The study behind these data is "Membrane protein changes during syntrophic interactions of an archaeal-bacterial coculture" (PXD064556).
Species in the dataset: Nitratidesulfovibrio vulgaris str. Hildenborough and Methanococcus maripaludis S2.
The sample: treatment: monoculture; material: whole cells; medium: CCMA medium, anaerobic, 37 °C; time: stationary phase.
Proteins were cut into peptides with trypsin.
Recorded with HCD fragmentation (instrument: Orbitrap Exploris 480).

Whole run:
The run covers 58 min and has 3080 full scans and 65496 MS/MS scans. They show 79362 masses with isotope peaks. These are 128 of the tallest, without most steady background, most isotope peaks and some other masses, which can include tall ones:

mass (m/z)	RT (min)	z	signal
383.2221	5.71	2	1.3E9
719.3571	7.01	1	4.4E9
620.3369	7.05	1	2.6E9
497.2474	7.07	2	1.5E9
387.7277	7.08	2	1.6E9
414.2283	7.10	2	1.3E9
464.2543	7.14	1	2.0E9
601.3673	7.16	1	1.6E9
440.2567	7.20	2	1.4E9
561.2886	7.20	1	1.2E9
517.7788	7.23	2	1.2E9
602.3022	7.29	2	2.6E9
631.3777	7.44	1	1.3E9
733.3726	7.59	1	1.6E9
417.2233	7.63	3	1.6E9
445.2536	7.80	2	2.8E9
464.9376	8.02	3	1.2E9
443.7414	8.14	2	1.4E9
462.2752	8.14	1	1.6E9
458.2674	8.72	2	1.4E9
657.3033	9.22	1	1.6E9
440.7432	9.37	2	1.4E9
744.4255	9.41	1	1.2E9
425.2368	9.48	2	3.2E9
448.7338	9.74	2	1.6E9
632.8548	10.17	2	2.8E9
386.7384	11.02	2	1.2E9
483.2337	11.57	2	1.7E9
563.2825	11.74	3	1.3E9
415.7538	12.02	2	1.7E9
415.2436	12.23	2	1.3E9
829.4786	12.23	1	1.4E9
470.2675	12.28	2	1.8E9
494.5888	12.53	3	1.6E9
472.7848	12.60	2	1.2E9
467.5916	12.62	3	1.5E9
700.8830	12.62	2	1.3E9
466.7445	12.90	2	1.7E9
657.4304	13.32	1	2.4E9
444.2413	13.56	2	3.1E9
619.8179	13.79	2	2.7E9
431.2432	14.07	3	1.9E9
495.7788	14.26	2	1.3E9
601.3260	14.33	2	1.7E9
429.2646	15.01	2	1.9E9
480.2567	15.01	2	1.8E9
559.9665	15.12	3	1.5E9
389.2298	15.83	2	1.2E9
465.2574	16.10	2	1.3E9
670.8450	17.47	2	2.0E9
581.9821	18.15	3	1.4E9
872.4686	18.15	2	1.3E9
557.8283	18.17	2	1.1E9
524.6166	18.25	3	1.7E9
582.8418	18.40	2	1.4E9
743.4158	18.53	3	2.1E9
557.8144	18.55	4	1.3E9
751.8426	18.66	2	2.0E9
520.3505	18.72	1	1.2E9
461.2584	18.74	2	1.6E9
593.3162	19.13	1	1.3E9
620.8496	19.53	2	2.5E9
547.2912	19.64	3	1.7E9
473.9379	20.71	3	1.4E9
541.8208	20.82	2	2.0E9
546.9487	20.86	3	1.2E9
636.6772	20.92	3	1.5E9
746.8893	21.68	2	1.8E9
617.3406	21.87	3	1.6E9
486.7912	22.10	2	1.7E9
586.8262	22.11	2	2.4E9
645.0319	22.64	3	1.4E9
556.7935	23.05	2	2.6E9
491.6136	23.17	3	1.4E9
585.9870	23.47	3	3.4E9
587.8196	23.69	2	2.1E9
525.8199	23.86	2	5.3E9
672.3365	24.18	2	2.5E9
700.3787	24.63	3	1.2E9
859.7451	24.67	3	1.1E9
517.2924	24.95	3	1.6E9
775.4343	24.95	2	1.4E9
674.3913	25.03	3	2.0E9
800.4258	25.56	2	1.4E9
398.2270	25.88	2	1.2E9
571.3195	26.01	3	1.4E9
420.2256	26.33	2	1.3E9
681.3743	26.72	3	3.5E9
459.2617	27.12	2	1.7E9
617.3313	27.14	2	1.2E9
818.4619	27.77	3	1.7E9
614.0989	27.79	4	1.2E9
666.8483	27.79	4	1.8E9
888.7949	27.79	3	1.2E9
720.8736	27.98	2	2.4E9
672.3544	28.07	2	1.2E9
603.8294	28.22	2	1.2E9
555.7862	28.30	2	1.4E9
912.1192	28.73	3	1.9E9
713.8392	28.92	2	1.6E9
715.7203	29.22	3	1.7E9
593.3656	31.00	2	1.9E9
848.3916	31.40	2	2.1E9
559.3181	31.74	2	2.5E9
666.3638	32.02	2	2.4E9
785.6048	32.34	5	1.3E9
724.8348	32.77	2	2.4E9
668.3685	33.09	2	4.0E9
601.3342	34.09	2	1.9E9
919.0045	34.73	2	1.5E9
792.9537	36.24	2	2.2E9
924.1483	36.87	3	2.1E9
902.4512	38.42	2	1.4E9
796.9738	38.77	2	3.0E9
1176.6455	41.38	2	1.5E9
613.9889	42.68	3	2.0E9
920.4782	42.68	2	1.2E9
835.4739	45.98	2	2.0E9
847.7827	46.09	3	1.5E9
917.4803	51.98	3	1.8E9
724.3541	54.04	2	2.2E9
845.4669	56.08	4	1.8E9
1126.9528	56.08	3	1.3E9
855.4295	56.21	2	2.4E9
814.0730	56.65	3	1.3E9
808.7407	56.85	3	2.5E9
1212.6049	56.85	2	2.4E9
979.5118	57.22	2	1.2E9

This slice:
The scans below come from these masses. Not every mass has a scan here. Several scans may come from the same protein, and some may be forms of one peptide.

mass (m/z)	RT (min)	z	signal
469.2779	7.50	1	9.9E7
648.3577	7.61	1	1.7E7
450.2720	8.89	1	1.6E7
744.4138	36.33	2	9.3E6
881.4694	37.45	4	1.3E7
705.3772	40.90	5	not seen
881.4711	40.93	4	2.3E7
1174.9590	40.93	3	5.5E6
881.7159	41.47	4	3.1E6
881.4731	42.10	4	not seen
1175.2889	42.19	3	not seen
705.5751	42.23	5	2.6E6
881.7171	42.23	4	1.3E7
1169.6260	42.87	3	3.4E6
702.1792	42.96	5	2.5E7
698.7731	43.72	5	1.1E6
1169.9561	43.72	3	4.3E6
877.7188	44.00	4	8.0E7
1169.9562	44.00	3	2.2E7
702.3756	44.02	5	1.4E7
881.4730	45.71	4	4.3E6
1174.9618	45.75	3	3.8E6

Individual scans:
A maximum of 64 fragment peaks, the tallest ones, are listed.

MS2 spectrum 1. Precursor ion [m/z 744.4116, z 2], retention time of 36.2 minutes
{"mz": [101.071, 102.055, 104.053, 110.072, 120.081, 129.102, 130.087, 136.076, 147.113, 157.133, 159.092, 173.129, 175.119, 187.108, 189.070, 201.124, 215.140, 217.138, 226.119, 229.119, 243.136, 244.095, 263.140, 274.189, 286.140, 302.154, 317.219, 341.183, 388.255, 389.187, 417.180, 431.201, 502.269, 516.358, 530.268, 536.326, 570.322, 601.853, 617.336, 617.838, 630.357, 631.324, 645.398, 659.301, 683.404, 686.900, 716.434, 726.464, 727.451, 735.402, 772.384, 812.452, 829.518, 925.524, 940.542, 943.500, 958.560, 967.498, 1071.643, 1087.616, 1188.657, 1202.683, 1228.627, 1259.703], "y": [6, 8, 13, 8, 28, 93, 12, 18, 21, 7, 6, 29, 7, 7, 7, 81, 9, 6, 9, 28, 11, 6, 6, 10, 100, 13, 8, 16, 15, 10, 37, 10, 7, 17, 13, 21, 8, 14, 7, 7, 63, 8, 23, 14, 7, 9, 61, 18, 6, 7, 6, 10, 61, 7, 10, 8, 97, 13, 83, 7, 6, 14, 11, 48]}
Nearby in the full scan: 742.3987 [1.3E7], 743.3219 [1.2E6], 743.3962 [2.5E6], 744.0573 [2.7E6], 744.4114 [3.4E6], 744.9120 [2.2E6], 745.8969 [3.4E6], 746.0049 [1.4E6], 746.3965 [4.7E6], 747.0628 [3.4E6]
Matches:
#1 DIGMLELAEKAGIK | 99%
Peaks accounted for:
  102.055 immonium E
  104.053 immonium M
  129.102 y1-H2O
  130.087 y1-NH3
  147.113 y1
  189.070 internal-GM
  201.124 a2
  215.140 internal-LE-CO
  229.119 b2
  243.136 internal-LE
  286.140 b3
  302.154 internal-IGM
  317.219 y3
  388.255 y4
  389.187 a4
  417.180 b4
  502.269 a5
  516.358 y5
  530.268 b5
  536.326 y10++
  601.853 y11++
  630.357 y12++
  645.398 y6
  659.301 b6
  686.900 y13++
  716.434 y7
  735.402 prec-H2O++
  772.384 b7
  829.518 y8
  940.542 y9-H2O
  958.560 y9
  1071.643 y10
  1202.683 y11
  1228.627 b12
  1259.703 y12

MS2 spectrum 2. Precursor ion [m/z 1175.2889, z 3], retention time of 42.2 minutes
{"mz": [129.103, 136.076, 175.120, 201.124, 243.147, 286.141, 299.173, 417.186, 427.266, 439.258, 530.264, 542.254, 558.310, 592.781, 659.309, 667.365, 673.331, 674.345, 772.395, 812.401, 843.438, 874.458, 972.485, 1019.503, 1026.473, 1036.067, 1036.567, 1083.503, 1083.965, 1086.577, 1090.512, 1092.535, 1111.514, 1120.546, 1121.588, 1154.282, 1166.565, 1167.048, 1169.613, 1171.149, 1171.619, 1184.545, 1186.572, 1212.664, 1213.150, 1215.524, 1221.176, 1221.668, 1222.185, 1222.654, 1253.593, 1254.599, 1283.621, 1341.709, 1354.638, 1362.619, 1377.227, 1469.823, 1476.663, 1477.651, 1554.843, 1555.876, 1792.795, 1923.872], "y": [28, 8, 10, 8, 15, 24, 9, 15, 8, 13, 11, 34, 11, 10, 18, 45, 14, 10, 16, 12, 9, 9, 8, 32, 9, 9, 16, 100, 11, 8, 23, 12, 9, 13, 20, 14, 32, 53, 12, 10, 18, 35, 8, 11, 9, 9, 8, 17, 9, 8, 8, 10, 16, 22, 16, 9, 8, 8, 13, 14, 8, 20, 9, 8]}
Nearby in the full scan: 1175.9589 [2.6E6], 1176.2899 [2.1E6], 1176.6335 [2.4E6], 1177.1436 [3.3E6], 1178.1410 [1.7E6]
Against scan 1, this peptide measures about 2036.04 Da heavier. Shared peaks include scan 1's b3, b4, b5, b6 and b7.
Matches:
#1 DIGMLELAEKAGIKYPLIDVAVTPM(ox)GN(deam)GAGHAVR | 80%
#2 DIGMLELAEKAGIKYPLIDVAVTP(ox)MGN(deam)GAGHAVR | 15%
Fragments explained for the first candidate:
  136.076 immonium Y
  175.120 y1
  201.124 a2
  286.141 b3
  417.186 b4
  439.258 internal-PLID
  530.264 b5
  542.254 y11++
  592.781 y12++
  659.309 b6
  667.365 y7
  772.395 b7
  843.438 b8
  972.485 b9
  1019.503 y20-NH3++
  1036.067 b19++
  1036.567 b19++ M+1
  1083.503 y11
  1120.546 y12-CH4SO
  1169.613 prec-NH3+++
  1171.619 b11
  1184.545 y12
  1212.664 b23-NH3++
  1221.176 b23++
  1221.668 b23++ M+1
  1283.621 y13
  1341.709 b13
  1354.638 y14
  1469.823 b14

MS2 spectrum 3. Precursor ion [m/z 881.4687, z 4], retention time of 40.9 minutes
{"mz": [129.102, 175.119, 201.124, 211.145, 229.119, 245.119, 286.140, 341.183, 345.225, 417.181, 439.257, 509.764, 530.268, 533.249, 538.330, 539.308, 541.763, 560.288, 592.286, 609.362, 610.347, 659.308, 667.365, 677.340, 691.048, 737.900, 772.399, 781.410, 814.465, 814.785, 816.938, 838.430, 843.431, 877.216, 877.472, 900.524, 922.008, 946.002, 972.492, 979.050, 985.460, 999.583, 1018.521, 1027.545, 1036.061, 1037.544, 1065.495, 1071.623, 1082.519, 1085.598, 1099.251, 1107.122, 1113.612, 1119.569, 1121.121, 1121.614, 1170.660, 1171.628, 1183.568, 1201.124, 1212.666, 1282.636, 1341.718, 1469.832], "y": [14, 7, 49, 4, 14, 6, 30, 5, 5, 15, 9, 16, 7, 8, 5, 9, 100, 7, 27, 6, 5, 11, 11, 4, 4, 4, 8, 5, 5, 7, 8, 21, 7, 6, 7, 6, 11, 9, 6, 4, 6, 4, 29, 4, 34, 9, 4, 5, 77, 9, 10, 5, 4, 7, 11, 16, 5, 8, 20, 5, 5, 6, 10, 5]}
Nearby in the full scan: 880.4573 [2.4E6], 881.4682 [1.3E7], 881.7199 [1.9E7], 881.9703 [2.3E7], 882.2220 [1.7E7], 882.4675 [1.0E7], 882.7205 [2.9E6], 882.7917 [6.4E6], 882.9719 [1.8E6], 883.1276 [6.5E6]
Against scan 1, this peptide measures about 2035.04 Da heavier. The peaks in common include that scan's b2, b3, b4, b5, b6 and b7.
Matches:
#1 DIGMLELAEKAGIKYPLIDVAVTPM(ox)GNGAGHAVR | 99%
Peaks accounted for:
  175.119 y1
  201.124 a2
  211.145 internal-PL
  229.119 b2
  286.140 b3
  345.225 y3
  417.181 b4
  439.257 internal-PLID
  509.764 y11-CH4SO++
  530.268 b5
  533.249 y11-NH3++
  539.308 y5
  541.763 y11++
  560.288 y12-CH4SO++
  592.286 y12++
  609.362 internal-PLIDVA
  610.347 y6
  659.308 b6
  667.365 y7
  677.340 y14++
  691.048 b19+++
  772.399 b7
  781.410 y8
  816.938 b15++
  838.430 y9
  843.431 b8
  877.216 prec-NH3++++
  877.472 prec-NH3++++ M+1
  922.008 b17++
  946.002 y19++
  985.460 y10
  1018.521 y20-H2O++
  1036.061 b19++
  1065.495 y11-NH3
  1082.519 y11
  1085.598 b20++
  1119.569 y12-CH4SO
  1121.121 b21++
  1121.614 b21++ M+1
  1170.660 b22++
  1183.568 y12
  1212.666 b23-NH3++
  1282.636 y13
  1341.718 b13

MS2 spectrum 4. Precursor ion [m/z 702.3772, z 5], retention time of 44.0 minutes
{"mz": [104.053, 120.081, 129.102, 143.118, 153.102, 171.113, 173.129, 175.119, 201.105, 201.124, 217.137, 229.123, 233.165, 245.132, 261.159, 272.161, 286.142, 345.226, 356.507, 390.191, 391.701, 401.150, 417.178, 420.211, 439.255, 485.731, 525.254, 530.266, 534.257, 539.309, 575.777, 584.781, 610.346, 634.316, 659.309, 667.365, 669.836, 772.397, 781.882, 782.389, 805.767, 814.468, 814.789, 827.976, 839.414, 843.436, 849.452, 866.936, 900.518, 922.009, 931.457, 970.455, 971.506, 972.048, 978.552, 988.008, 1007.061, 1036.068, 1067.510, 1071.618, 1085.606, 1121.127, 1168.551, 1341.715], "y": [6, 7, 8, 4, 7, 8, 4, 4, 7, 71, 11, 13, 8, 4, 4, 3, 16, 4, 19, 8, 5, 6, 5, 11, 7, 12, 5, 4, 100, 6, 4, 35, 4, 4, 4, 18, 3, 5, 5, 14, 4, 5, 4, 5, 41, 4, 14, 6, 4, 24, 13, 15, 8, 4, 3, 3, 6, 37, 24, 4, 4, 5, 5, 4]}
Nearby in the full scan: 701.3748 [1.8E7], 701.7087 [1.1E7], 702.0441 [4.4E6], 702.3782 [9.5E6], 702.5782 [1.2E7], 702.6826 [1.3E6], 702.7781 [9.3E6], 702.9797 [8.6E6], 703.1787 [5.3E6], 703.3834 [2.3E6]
Against scan 3, the neutral mass is about 15.00 Da lighter. The peaks in common include scan 3's b19++, b20++, b21++, y1, y3, y5, y6 and y7. Shifted by that mass, divided by the ion's charge: scan 3's y10 to 970.455, y11 to 1067.510, y11++ to 534.257, y12 to 1168.551, y12++ to 584.781.
Matches:
#1 DIGMLELAEKAGIKYPLIDVAVTPMGN(deam)GAGHAVR | 99%
Peaks accounted for:
  104.053 immonium M
  143.118 internal-IG-CO
  171.113 internal-IG
  175.119 y1
  201.124 a2
  217.137 internal-ML-CO
  245.132 internal-ML
  272.161 internal-AVT
  286.142 b3
  345.226 y3
  356.507 y11+++
  390.191 y12+++
  391.701 y8++
  401.150 internal-PMGN(deam)
  417.178 b4
  420.211 y9++
  439.255 internal-PLID
  485.731 y10++
  530.266 b5
  534.257 y11++
  539.309 y5
  575.777 y12-H2O++
  584.781 y12++
  610.346 y6
  634.316 y13++
  659.309 b6
  667.365 y7
  669.836 y14++
  772.397 b7
  782.389 y8
  839.414 y9
  843.436 b8
  922.009 b17++
  970.455 y10
  978.552 b18++
  1036.068 b19++
  1067.510 y11
  1085.606 b20++
  1121.127 b21++
  1168.551 y12
  1341.715 b13

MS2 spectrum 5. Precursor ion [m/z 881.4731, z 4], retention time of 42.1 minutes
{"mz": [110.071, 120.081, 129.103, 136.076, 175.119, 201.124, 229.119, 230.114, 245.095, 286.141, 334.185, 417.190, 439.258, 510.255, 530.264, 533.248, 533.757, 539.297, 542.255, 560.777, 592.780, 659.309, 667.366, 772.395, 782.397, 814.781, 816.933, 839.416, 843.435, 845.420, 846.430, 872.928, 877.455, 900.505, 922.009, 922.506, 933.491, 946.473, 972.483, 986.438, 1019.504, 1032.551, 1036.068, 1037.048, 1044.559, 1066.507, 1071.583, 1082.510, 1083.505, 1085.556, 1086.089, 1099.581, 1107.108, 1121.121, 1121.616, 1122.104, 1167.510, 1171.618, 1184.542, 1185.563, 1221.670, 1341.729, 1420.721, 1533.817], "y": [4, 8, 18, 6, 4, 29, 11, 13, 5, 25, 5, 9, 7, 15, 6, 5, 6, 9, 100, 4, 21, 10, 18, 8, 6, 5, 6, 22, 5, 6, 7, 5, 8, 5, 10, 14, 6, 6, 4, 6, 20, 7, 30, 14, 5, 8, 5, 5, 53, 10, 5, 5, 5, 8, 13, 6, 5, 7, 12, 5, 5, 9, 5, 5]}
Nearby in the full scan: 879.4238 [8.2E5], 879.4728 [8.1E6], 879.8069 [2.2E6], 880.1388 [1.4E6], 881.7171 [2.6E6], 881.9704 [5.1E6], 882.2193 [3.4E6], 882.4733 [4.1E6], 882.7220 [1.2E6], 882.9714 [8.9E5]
Same precursor as scan 3. Shared peaks include scan 3's b15++, b17++, b19++, b21++, y1, y5, y7 and y11.
Matches:
#1 DIGMLELAEKAGIKYPLIDVAVTPM(ox)GNGAGHAVR | 99%
Peaks accounted for:
  110.071 immonium H
  136.076 immonium Y
  175.119 y1
  201.124 a2
  229.119 b2
  286.141 b3
  334.185 y7++
  439.258 internal-PLID
  530.264 b5
  533.248 y11-NH3++
  539.297 y5
  659.309 b6
  667.366 y7
  772.395 b7
  816.933 b15++
  843.435 b8
  922.009 b17++
  922.506 b17++ M+1
  972.483 b9
  1036.068 b19++
  1082.510 y11
  1121.121 b21++
  1121.616 b21++ M+1
  1171.618 b11
  1341.729 b13

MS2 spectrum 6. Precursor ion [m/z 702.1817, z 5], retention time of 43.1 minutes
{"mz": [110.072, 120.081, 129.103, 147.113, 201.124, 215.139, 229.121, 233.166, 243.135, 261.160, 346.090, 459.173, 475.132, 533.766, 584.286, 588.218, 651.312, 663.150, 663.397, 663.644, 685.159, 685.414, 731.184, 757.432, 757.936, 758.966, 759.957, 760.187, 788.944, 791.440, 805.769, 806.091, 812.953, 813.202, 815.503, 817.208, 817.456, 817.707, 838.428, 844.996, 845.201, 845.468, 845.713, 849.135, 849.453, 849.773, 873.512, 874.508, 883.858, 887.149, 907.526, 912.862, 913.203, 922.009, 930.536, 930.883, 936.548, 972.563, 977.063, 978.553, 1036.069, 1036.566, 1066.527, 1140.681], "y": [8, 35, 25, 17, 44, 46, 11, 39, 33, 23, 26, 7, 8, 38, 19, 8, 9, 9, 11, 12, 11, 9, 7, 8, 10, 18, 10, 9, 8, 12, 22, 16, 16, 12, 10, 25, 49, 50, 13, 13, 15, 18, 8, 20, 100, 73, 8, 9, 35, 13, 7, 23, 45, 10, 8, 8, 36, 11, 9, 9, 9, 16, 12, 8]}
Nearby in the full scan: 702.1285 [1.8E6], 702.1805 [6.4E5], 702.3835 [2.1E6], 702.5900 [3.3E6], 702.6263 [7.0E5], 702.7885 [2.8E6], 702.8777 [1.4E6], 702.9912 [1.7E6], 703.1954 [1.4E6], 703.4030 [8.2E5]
Relative to scan 4, the neutral mass is about 0.98 Da lighter. Recurring here: that scan's b17++, b18++ and b19++. Moved by the same mass, divided by the ion's charge: scan 4's y9 to 838.428, y11 to 1066.527, y11++ to 533.766, y12++ to 584.286.
Matches:
#1 DIGMLELAEKAGIKYPLIDVAVTPMGNGAGHAVR | 60%
#2 something else | 40%
Peaks accounted for:
  110.072 immonium H
  201.124 a2
  229.121 b2
  533.766 y11++
  584.286 y12++
  838.428 y9
  922.009 b17++
  978.553 b18++
  1036.069 b19++
  1036.566 b19++ M+1
  1066.527 y11

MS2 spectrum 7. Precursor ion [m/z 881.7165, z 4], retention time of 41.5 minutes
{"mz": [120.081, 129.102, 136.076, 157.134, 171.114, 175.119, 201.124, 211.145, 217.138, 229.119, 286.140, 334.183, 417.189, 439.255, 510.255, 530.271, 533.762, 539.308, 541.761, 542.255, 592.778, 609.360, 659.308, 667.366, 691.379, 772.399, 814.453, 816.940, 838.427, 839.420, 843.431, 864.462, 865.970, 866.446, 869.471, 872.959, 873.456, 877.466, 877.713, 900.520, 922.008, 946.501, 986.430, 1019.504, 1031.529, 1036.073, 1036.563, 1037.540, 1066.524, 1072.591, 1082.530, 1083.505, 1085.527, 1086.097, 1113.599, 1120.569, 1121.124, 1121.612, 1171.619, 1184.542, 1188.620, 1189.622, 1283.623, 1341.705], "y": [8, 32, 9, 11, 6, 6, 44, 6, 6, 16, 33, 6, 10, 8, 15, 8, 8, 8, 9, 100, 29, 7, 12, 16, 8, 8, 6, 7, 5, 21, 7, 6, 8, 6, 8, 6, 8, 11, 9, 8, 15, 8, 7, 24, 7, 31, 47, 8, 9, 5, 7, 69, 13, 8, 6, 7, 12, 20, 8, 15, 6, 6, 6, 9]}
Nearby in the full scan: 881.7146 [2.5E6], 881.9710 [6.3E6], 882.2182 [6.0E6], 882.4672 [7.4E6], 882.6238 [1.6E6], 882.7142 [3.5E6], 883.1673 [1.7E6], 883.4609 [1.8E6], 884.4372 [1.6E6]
Relative to scan 5, the neutral mass is about 0.97 Da heavier. Shared peaks include that scan's b15++, b17++, b19++, b21++, y1, y5, y7 and y7++. Shifted by that mass: scan 5's y11 to 1083.505.
Matches:
#1 DIGMLELAEKAGIKYPLIDVAVTPM(ox)GN(deam)GAGHAVR | 75%
#2 DIGMLELAEKAGIKYPLIDVAVTP(ox)MGN(deam)GAGHAVR | 20%
Fragments explained for the first candidate:
  136.076 immonium Y
  171.114 internal-IG
  175.119 y1
  201.124 a2
  211.145 internal-PL
  229.119 b2
  286.140 b3
  334.183 y7++
  439.255 internal-PLID
  510.255 y11-CH4SO++
  530.271 b5
  539.308 y5
  542.255 y11++
  592.778 y12++
  609.360 internal-PLIDVA
  659.308 b6
  667.366 y7
  772.399 b7
  814.453 b23+++
  816.940 b15++
  839.420 y9
  843.431 b8
  877.466 prec-NH3++++
  877.713 prec-NH3++++ M+1
  922.008 b17++
  946.501 y19++
  1019.504 y20-NH3++
  1036.073 b19++
  1036.563 y30+++
  1083.505 y11
  1121.124 b21++
  1171.619 b11
  1184.542 y12
  1283.623 y13
  1341.705 b13

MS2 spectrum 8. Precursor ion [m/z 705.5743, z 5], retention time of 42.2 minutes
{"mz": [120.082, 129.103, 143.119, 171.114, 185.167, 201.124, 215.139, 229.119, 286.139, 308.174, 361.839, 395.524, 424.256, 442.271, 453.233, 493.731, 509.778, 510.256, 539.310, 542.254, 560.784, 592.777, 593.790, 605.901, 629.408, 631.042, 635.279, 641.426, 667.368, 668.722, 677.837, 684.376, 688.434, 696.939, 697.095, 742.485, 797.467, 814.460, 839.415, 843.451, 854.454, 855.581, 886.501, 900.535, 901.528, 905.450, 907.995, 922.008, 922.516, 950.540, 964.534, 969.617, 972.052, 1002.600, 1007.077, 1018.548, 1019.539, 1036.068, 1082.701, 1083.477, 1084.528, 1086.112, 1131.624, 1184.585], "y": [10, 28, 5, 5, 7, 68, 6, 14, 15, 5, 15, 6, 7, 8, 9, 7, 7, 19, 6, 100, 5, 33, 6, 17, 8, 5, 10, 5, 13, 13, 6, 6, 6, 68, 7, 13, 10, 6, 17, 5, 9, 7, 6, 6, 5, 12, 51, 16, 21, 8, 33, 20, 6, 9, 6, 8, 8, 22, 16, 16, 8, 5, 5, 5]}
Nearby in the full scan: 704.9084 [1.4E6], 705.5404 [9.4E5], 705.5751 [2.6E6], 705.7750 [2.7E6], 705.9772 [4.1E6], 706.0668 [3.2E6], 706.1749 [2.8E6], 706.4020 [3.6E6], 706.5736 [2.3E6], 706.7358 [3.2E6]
Relative to scan 5, the neutral mass is about 0.97 Da heavier. Shared peaks include that scan's b2, b3, b17++, b19++, y5 and y7.
Matches:
#1 DIGMLELAEKAGIKYPLIDVAVTPM(ox)GN(deam)GAGHAVR | 85%
#2 something else | 15%
Peaks accounted for:
  201.124 a2
  229.119 b2
  286.139 b3
  308.174 internal-HAV
  361.839 y11+++
  395.524 y12+++
  442.271 internal-LAEK
  493.731 y10++
  510.256 y11-CH4SO++
  539.310 y5
  542.254 y11++
  560.784 y12-CH4SO++
  592.777 y12++
  667.368 y7
  677.837 y14++
  814.460 b23+++
  839.415 y9
  922.008 b17++
  922.516 b17++ M+1
  1036.068 b19++

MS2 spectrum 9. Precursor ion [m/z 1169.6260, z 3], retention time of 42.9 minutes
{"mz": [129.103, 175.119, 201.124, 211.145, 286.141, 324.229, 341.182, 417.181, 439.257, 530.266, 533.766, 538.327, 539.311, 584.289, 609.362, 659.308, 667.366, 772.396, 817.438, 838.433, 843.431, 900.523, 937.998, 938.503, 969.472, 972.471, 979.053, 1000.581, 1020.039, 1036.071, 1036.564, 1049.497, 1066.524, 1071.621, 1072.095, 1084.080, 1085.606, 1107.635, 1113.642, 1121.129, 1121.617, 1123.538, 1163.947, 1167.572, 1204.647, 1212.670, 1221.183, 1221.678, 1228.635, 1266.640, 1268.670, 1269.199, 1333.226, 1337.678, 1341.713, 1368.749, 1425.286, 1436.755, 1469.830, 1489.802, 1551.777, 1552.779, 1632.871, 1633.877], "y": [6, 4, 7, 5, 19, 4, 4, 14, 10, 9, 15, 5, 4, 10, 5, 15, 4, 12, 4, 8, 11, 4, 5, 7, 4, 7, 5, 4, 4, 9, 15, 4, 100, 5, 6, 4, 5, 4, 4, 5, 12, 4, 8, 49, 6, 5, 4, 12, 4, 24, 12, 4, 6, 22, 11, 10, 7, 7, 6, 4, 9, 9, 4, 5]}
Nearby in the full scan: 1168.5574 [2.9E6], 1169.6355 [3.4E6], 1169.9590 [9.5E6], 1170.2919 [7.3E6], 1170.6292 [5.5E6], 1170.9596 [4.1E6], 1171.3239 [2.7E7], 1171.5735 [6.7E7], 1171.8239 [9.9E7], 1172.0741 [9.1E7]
Against scan 4, the neutral mass is about 0.99 Da lighter. Recurring here: that scan's b8, b13, b19++, b20++, b21++, y1, y5 and y7. Shifted by that mass, divided by the ion's charge: that scan's y9 to 838.433, y10 to 969.472, y11 to 1066.524, y11++ to 533.766, y12 to 1167.572.
Matches:
#1 DIGMLELAEKAGIKYPLIDVAVTPMGNGAGHAVR | 99%
Peaks accounted for:
  175.119 y1
  201.124 a2
  211.145 internal-PL
  286.141 b3
  324.229 internal-PLI
  417.181 b4
  439.257 internal-PLID
  530.266 b5
  533.766 y11++
  538.327 internal-PLIDV
  539.311 y5
  584.289 y12++
  609.362 internal-PLIDVA
  659.308 b6
  667.366 y7
  772.396 b7
  838.433 y9
  843.431 b8
  937.998 y19++
  938.503 y19++ M+1
  969.472 y10
  972.471 b9
  1036.071 b19++
  1036.564 b19++ M+1
  1049.497 y11-NH3
  1066.524 y11
  1085.606 b20++
  1121.129 b21++
  1163.947 prec-NH3+++
  1167.572 y12
  1212.670 b23-NH3++
  1221.183 b23++
  1228.635 b12
  1266.640 y13
  1337.678 y14
  1341.713 b13
  1436.755 y15
  1551.777 y16
  1552.779 y16 M+1
  1632.871 b15
  1633.877 b15 M+1

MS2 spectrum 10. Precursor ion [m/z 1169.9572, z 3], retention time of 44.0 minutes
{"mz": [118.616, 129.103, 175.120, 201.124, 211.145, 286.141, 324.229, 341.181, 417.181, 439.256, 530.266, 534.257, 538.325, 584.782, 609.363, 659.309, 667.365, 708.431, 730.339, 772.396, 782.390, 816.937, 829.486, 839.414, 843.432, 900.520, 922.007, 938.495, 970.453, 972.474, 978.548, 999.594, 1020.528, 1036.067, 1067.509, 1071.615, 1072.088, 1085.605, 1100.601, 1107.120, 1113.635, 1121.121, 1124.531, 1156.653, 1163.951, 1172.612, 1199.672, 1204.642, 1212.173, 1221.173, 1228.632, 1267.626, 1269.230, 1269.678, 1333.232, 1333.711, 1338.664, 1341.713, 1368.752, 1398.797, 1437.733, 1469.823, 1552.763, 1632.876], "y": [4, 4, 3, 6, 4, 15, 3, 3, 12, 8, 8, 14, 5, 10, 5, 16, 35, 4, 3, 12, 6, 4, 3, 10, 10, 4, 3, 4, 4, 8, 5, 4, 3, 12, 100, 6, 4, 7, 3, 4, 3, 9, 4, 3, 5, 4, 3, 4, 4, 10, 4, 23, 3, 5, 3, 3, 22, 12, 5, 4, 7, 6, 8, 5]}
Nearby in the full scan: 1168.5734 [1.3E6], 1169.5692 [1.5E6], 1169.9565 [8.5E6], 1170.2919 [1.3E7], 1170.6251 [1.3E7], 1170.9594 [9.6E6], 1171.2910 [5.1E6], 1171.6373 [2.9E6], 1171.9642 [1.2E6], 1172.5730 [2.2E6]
Same neutral mass as scan 4, in a different charge state and at about the same time. Shared peaks include scan 4's y1, y7, y8, y9, y10, y11, y11++ and y12++.
Matches:
#1 DIGMLELAEKAGIKYPLIDVAVTPMGN(deam)GAGHAVR | 98%
Peaks accounted for:
  175.120 y1
  201.124 a2
  211.145 internal-PL
  286.141 b3
  324.229 internal-PLI
  417.181 b4
  439.256 internal-PLID
  530.266 b5
  534.257 y11++
  538.325 internal-PLIDV
  584.782 y12++
  609.363 internal-PLIDVA
  659.309 b6
  667.365 y7
  772.396 b7
  782.390 y8
  816.937 b15++
  839.414 y9
  843.432 b8
  922.007 b17++
  938.495 y19++
  970.453 y10
  972.474 b9
  978.548 b18++
  1036.067 b19++
  1067.509 y11
  1085.605 b20++
  1121.121 b21++
  1163.951 prec-H2O+++
  1204.642 y24++
  1212.173 b23-H2O++
  1221.173 b23++
  1228.632 b12
  1267.626 y13
  1338.664 y14
  1341.713 b13
  1437.733 y15
  1469.823 b14
  1552.763 y16
  1632.876 b15

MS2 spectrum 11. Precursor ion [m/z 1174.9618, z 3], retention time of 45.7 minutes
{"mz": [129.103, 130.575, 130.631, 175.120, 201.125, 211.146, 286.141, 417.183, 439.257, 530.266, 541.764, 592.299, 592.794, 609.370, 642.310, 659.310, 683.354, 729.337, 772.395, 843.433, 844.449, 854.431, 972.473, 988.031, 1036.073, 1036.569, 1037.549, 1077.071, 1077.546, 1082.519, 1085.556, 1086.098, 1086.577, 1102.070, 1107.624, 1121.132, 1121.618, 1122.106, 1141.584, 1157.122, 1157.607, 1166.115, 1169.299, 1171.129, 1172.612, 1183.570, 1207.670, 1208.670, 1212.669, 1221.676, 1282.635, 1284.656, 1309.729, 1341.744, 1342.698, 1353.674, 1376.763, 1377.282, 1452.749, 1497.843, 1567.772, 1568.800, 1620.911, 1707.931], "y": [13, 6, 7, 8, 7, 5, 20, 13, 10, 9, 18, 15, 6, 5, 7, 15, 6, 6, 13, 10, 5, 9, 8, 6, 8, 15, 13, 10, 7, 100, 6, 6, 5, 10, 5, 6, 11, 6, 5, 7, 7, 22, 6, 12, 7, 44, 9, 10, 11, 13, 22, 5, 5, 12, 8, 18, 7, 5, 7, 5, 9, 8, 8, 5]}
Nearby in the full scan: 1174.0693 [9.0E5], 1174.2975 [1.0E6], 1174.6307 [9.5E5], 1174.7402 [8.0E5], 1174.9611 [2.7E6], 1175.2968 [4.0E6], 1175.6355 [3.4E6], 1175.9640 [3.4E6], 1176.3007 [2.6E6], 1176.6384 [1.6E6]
Same neutral mass as scan 5, at another charge, but 4 min later. Shared peaks include scan 5's b5, b6, b7, b8, b9, b19++, y1 and y11.
Matches:
#1 DIGMLELAEKAGIKYPLIDVAVTPM(ox)GNGAGHAVR | 85%
#2 something else | 15%
Peaks accounted for:
  175.120 y1
  201.125 a2
  211.146 internal-PL
  286.141 b3
  417.183 b4
  439.257 internal-PLID
  530.266 b5
  541.764 y11++
  659.310 b6
  772.395 b7
  843.433 b8
  972.473 b9
  1036.073 b19++
  1036.569 b19++ M+1
  1082.519 y11
  1183.570 y12
  1212.669 b23-NH3++
  1282.635 y13
  1353.674 y14
  1452.749 y15
  1567.772 y16

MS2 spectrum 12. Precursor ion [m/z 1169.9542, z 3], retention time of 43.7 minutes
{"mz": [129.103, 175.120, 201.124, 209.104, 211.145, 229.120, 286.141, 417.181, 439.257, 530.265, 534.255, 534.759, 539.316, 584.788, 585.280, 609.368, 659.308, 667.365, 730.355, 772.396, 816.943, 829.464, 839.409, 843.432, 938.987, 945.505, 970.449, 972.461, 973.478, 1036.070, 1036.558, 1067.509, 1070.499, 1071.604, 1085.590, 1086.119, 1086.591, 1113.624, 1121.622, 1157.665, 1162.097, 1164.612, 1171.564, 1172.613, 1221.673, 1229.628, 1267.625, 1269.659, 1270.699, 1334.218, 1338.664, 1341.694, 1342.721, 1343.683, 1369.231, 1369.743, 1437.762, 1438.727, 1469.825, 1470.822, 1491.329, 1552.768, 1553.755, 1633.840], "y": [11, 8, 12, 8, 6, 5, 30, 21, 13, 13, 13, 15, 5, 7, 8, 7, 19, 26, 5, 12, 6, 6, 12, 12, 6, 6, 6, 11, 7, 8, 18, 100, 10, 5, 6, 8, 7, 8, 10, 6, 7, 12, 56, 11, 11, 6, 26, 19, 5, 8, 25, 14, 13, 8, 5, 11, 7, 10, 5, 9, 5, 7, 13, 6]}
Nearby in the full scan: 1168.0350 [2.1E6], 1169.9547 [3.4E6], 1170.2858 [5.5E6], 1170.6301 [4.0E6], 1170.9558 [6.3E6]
The same neutral mass as scan 4, at another charge and at about the same time. Shared peaks include that scan's b20++, y1, y7, y9, y10, y11, y11++ and y12++.
Matches:
#1 DIGMLELAEKAGIKYPLIDVAVTPMGN(deam)GAGHAVR | 98%
Peaks accounted for:
  175.120 y1
  201.124 a2
  209.104 internal-HA
  211.145 internal-PL
  229.120 b2
  286.141 b3
  417.181 b4
  439.257 internal-PLID
  530.265 b5
  534.255 y11++
  534.759 y11++ M+1
  584.788 y12++
  659.308 b6
  667.365 y7
  772.396 b7
  816.943 b15++
  839.409 y9
  843.432 b8
  970.449 y10
  972.461 b9
  1036.070 b19++
  1067.509 y11
  1085.590 b20++
  1267.625 y13
  1338.664 y14
  1341.694 b13
  1469.825 b14
  1470.822 b14 M+1
  1552.768 y16

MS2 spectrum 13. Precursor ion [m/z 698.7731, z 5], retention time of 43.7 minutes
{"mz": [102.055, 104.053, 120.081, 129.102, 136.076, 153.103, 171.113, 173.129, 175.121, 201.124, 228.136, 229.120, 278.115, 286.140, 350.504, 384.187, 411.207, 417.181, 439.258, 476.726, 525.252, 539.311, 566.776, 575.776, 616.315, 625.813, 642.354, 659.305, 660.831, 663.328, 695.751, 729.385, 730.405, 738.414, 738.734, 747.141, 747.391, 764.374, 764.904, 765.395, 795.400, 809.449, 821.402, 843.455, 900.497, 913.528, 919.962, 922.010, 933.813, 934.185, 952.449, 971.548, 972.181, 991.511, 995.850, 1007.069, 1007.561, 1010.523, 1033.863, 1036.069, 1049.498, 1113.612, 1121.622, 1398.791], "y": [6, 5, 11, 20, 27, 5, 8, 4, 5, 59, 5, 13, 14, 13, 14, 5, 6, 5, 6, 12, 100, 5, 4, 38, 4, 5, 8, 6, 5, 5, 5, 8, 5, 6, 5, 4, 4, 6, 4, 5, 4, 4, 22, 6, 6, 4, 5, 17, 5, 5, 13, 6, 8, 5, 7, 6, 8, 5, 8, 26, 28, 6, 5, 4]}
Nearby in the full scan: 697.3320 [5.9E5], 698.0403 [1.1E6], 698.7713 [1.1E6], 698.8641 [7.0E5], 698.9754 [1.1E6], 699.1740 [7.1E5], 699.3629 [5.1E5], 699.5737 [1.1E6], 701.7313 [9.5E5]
Matches:
#1 DIGMLELAEKAGIKYPLIDVAVTPMGN(-nh3)GAGHAVR | 35%
#2 something else | 65%
Peaks accounted for:
  102.055 immonium E
  104.053 immonium M
  136.076 immonium Y
  171.113 internal-IG
  175.121 y1
  201.124 a2
  229.120 b2
  286.140 b3
  350.504 y11+++
  384.187 y12+++
  411.207 y9++
  417.181 b4
  439.258 internal-PLID
  476.726 y10++
  525.252 y11++
  539.311 y5
  566.776 y12-H2O++
  575.776 y12++
  616.315 y13-H2O++
  659.305 b6
  660.831 y14++
  764.374 y8
  821.402 y9
  922.010 b17++
  952.449 y10
  1036.069 b19++
  1049.498 y11

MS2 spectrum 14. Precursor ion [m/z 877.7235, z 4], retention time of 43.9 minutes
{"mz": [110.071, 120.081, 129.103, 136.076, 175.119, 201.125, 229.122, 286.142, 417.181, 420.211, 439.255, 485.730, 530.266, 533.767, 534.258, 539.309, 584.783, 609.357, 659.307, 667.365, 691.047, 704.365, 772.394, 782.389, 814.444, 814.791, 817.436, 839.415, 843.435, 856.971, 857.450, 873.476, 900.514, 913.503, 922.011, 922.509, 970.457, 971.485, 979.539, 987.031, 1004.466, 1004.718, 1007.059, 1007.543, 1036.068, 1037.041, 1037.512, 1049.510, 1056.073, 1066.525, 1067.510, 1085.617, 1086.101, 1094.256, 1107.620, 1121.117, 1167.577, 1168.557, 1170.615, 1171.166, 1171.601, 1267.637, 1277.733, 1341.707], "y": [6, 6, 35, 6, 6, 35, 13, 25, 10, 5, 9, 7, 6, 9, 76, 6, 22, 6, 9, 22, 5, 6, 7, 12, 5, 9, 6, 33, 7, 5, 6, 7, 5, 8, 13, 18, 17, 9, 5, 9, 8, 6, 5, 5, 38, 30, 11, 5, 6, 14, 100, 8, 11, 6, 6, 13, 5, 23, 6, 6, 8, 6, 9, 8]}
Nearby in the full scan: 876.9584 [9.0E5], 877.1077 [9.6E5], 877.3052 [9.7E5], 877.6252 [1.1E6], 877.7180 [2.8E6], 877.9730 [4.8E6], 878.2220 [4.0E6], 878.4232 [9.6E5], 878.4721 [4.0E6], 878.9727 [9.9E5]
Same neutral mass as scan 10, in a different charge state and at about the same time. Recurring here: that scan's y7, y8, y9, y10, y11, y11++, y12++ and y13.
Matches:
#1 DIGMLELAEKAGIKYPLIDVAVTPMGN(deam)GAGHAVR | 98%
Peaks accounted for:
  110.071 immonium H
  136.076 immonium Y
  175.119 y1
  201.125 a2
  229.122 b2
  286.142 b3
  417.181 b4
  420.211 y9++
  439.255 internal-PLID
  485.730 y10++
  530.266 b5
  534.258 y11++
  539.309 y5
  584.783 y12++
  659.307 b6
  667.365 y7
  691.047 b19+++
  772.394 b7
  782.389 y8
  814.444 b23+++
  839.415 y9
  843.435 b8
  913.503 b17-NH3++
  922.011 b17++
  922.509 b17++ M+1
  970.457 y10
  1036.068 b19++
  1067.510 y11
  1121.117 b21++
  1168.557 y12
  1171.601 b11
  1267.637 y13
  1341.707 b13

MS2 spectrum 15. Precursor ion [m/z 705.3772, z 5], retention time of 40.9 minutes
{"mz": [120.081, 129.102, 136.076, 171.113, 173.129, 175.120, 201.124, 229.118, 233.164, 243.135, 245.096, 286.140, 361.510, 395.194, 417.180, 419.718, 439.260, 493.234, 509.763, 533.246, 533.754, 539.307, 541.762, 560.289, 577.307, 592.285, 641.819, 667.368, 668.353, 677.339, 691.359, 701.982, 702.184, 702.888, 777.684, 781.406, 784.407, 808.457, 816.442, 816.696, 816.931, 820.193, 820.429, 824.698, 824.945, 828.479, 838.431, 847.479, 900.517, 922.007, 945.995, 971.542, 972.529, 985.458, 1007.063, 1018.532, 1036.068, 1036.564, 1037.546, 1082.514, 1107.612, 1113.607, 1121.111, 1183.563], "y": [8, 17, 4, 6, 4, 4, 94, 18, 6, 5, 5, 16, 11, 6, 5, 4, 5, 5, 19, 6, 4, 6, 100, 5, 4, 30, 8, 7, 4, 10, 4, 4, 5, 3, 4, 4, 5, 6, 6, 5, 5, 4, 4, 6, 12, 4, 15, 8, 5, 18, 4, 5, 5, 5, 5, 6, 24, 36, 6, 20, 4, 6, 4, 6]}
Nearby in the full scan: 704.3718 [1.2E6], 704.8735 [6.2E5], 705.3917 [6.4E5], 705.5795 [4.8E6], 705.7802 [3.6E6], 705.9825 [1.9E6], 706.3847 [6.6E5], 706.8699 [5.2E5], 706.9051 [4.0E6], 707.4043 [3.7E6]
Same neutral mass as scan 3, in a different charge state and at about the same time. Shared peaks include that scan's y9, y10, y11, y11++, y12, y12++, y14++ and y19++.
Matches:
#1 DIGMLELAEKAGIKYPLIDVAVTPM(ox)GNGAGHAVR | 99%
Peaks accounted for:
  136.076 immonium Y
  171.113 internal-IG
  175.120 y1
  201.124 a2
  229.118 b2
  243.135 internal-LE
  245.096 internal-PM(ox)
  286.140 b3
  361.510 y11+++
  395.194 y12+++
  417.180 b4
  419.718 y9++
  493.234 y10++
  509.763 y11-CH4SO++
  533.246 y11-NH3++
  539.307 y5
  541.762 y11++
  560.289 y12-CH4SO++
  577.307 b16+++
  592.285 y12++
  641.819 y13++
  667.368 y7
  677.339 y14++
  781.406 y8
  816.931 b15++
  838.431 y9
  922.007 b17++
  945.995 y19++
  985.458 y10
  1018.532 y20-H2O++
  1036.068 b19++
  1036.564 b19++ M+1
  1082.514 y11
  1121.111 b21++
  1183.563 y12

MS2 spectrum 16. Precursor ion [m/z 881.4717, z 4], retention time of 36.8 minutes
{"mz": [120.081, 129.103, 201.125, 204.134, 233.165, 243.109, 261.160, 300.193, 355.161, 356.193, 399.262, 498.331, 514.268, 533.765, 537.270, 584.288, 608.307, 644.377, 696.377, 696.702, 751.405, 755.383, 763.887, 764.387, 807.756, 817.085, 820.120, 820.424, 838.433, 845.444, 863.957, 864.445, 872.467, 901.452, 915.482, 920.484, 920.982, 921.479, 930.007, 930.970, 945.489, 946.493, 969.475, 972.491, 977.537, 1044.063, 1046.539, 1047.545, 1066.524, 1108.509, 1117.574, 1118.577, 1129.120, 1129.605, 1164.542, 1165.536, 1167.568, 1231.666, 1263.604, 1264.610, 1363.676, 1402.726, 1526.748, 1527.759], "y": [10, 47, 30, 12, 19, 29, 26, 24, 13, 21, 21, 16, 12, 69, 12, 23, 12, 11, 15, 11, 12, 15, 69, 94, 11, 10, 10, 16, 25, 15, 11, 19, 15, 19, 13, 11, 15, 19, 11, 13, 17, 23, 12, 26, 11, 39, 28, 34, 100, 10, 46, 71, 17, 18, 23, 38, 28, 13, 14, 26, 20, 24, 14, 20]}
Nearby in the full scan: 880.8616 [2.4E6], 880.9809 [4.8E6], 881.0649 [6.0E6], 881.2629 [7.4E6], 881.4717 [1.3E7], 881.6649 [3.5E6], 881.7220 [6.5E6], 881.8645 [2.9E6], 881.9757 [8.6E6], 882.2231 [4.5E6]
Relative to scan 9, the neutral mass is about 16.00 Da heavier. Recurring here: that scan's y9, y10, y11, y11++, y12 and y12++. Moved by the same mass, divided by the ion's charge: that scan's b19++ to 1044.063, b21++ to 1129.120.
Matches:
#1 DIGM(ox)LELAEKAGIKYPLIDVAVTPMGNGAGHAVR | 60%
#2 something else | 40%
Peaks accounted for:
  201.125 a2
  243.109 internal-NGA
  533.765 y11++
  584.288 y12++
  696.377 b19+++
  764.387 y8-NH3
  838.433 y9
  930.007 b17++
  969.475 y10
  977.537 b18-H2O++
  1044.063 b19++
  1066.524 y11
  1129.120 b21++
  1167.568 y12
Further peaks fit a co-eluting peptide: LFVGNIATGEAAEDLIK (2+), giving b2 261.160, b6 644.377, y9 945.489, y10 1046.539, y11 1117.574

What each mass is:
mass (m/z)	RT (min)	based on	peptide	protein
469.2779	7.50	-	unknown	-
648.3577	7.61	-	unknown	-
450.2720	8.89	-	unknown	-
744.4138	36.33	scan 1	DIGMLELAEKAGIK	mtrH
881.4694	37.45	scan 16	DIGM(ox)LELAEKAGIKYPLIDVAVTPMGNGAGHAVR (uncertain)	mtrH, if the peptide is right
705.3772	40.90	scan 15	DIGMLELAEKAGIKYPLIDVAVTPM(ox)GNGAGHAVR	mtrH
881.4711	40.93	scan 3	DIGMLELAEKAGIKYPLIDVAVTPM(ox)GNGAGHAVR	mtrH
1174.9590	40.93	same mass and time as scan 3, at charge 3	DIGMLELAEKAGIKYPLIDVAVTPM(ox)GNGAGHAVR	mtrH
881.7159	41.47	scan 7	DIGMLELAEKAGIKYPLIDVAVTPM(ox)GN(deam)GAGHAVR (site uncertain)	mtrH
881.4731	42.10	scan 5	DIGMLELAEKAGIKYPLIDVAVTPM(ox)GNGAGHAVR	mtrH
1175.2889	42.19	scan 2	DIGMLELAEKAGIKYPLIDVAVTPM(ox)GN(deam)GAGHAVR (site uncertain)	mtrH
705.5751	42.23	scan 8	DIGMLELAEKAGIKYPLIDVAVTPM(ox)GN(deam)GAGHAVR	mtrH
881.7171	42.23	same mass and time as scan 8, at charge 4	DIGMLELAEKAGIKYPLIDVAVTPM(ox)GN(deam)GAGHAVR	mtrH
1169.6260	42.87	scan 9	DIGMLELAEKAGIKYPLIDVAVTPMGNGAGHAVR	mtrH
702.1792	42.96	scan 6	DIGMLELAEKAGIKYPLIDVAVTPMGNGAGHAVR (uncertain)	mtrH, if the peptide is right
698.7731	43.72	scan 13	DIGMLELAEKAGIKYPLIDVAVTPMGN(-nh3)GAGHAVR (only a guess)	mtrH, if the peptide is right
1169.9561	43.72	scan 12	DIGMLELAEKAGIKYPLIDVAVTPMGN(deam)GAGHAVR	mtrH
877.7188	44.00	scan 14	DIGMLELAEKAGIKYPLIDVAVTPMGN(deam)GAGHAVR	mtrH
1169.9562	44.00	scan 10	DIGMLELAEKAGIKYPLIDVAVTPMGN(deam)GAGHAVR	mtrH
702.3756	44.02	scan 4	DIGMLELAEKAGIKYPLIDVAVTPMGN(deam)GAGHAVR	mtrH
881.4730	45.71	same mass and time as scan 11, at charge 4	DIGMLELAEKAGIKYPLIDVAVTPM(ox)GNGAGHAVR	mtrH
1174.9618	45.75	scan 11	DIGMLELAEKAGIKYPLIDVAVTPM(ox)GNGAGHAVR	mtrH

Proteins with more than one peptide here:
- Scans 1, 2, 3, 4, 5, 7, 8, 9, 10, 11, 12, 14 and 15: 2 peptides of Tetrahydromethanopterin S-methyltransferase subunit H (mtrH, Q6LWY7). These scans cover residues 177-210 of its 319 residues. Scans 6, 13 and 16 may belong here too.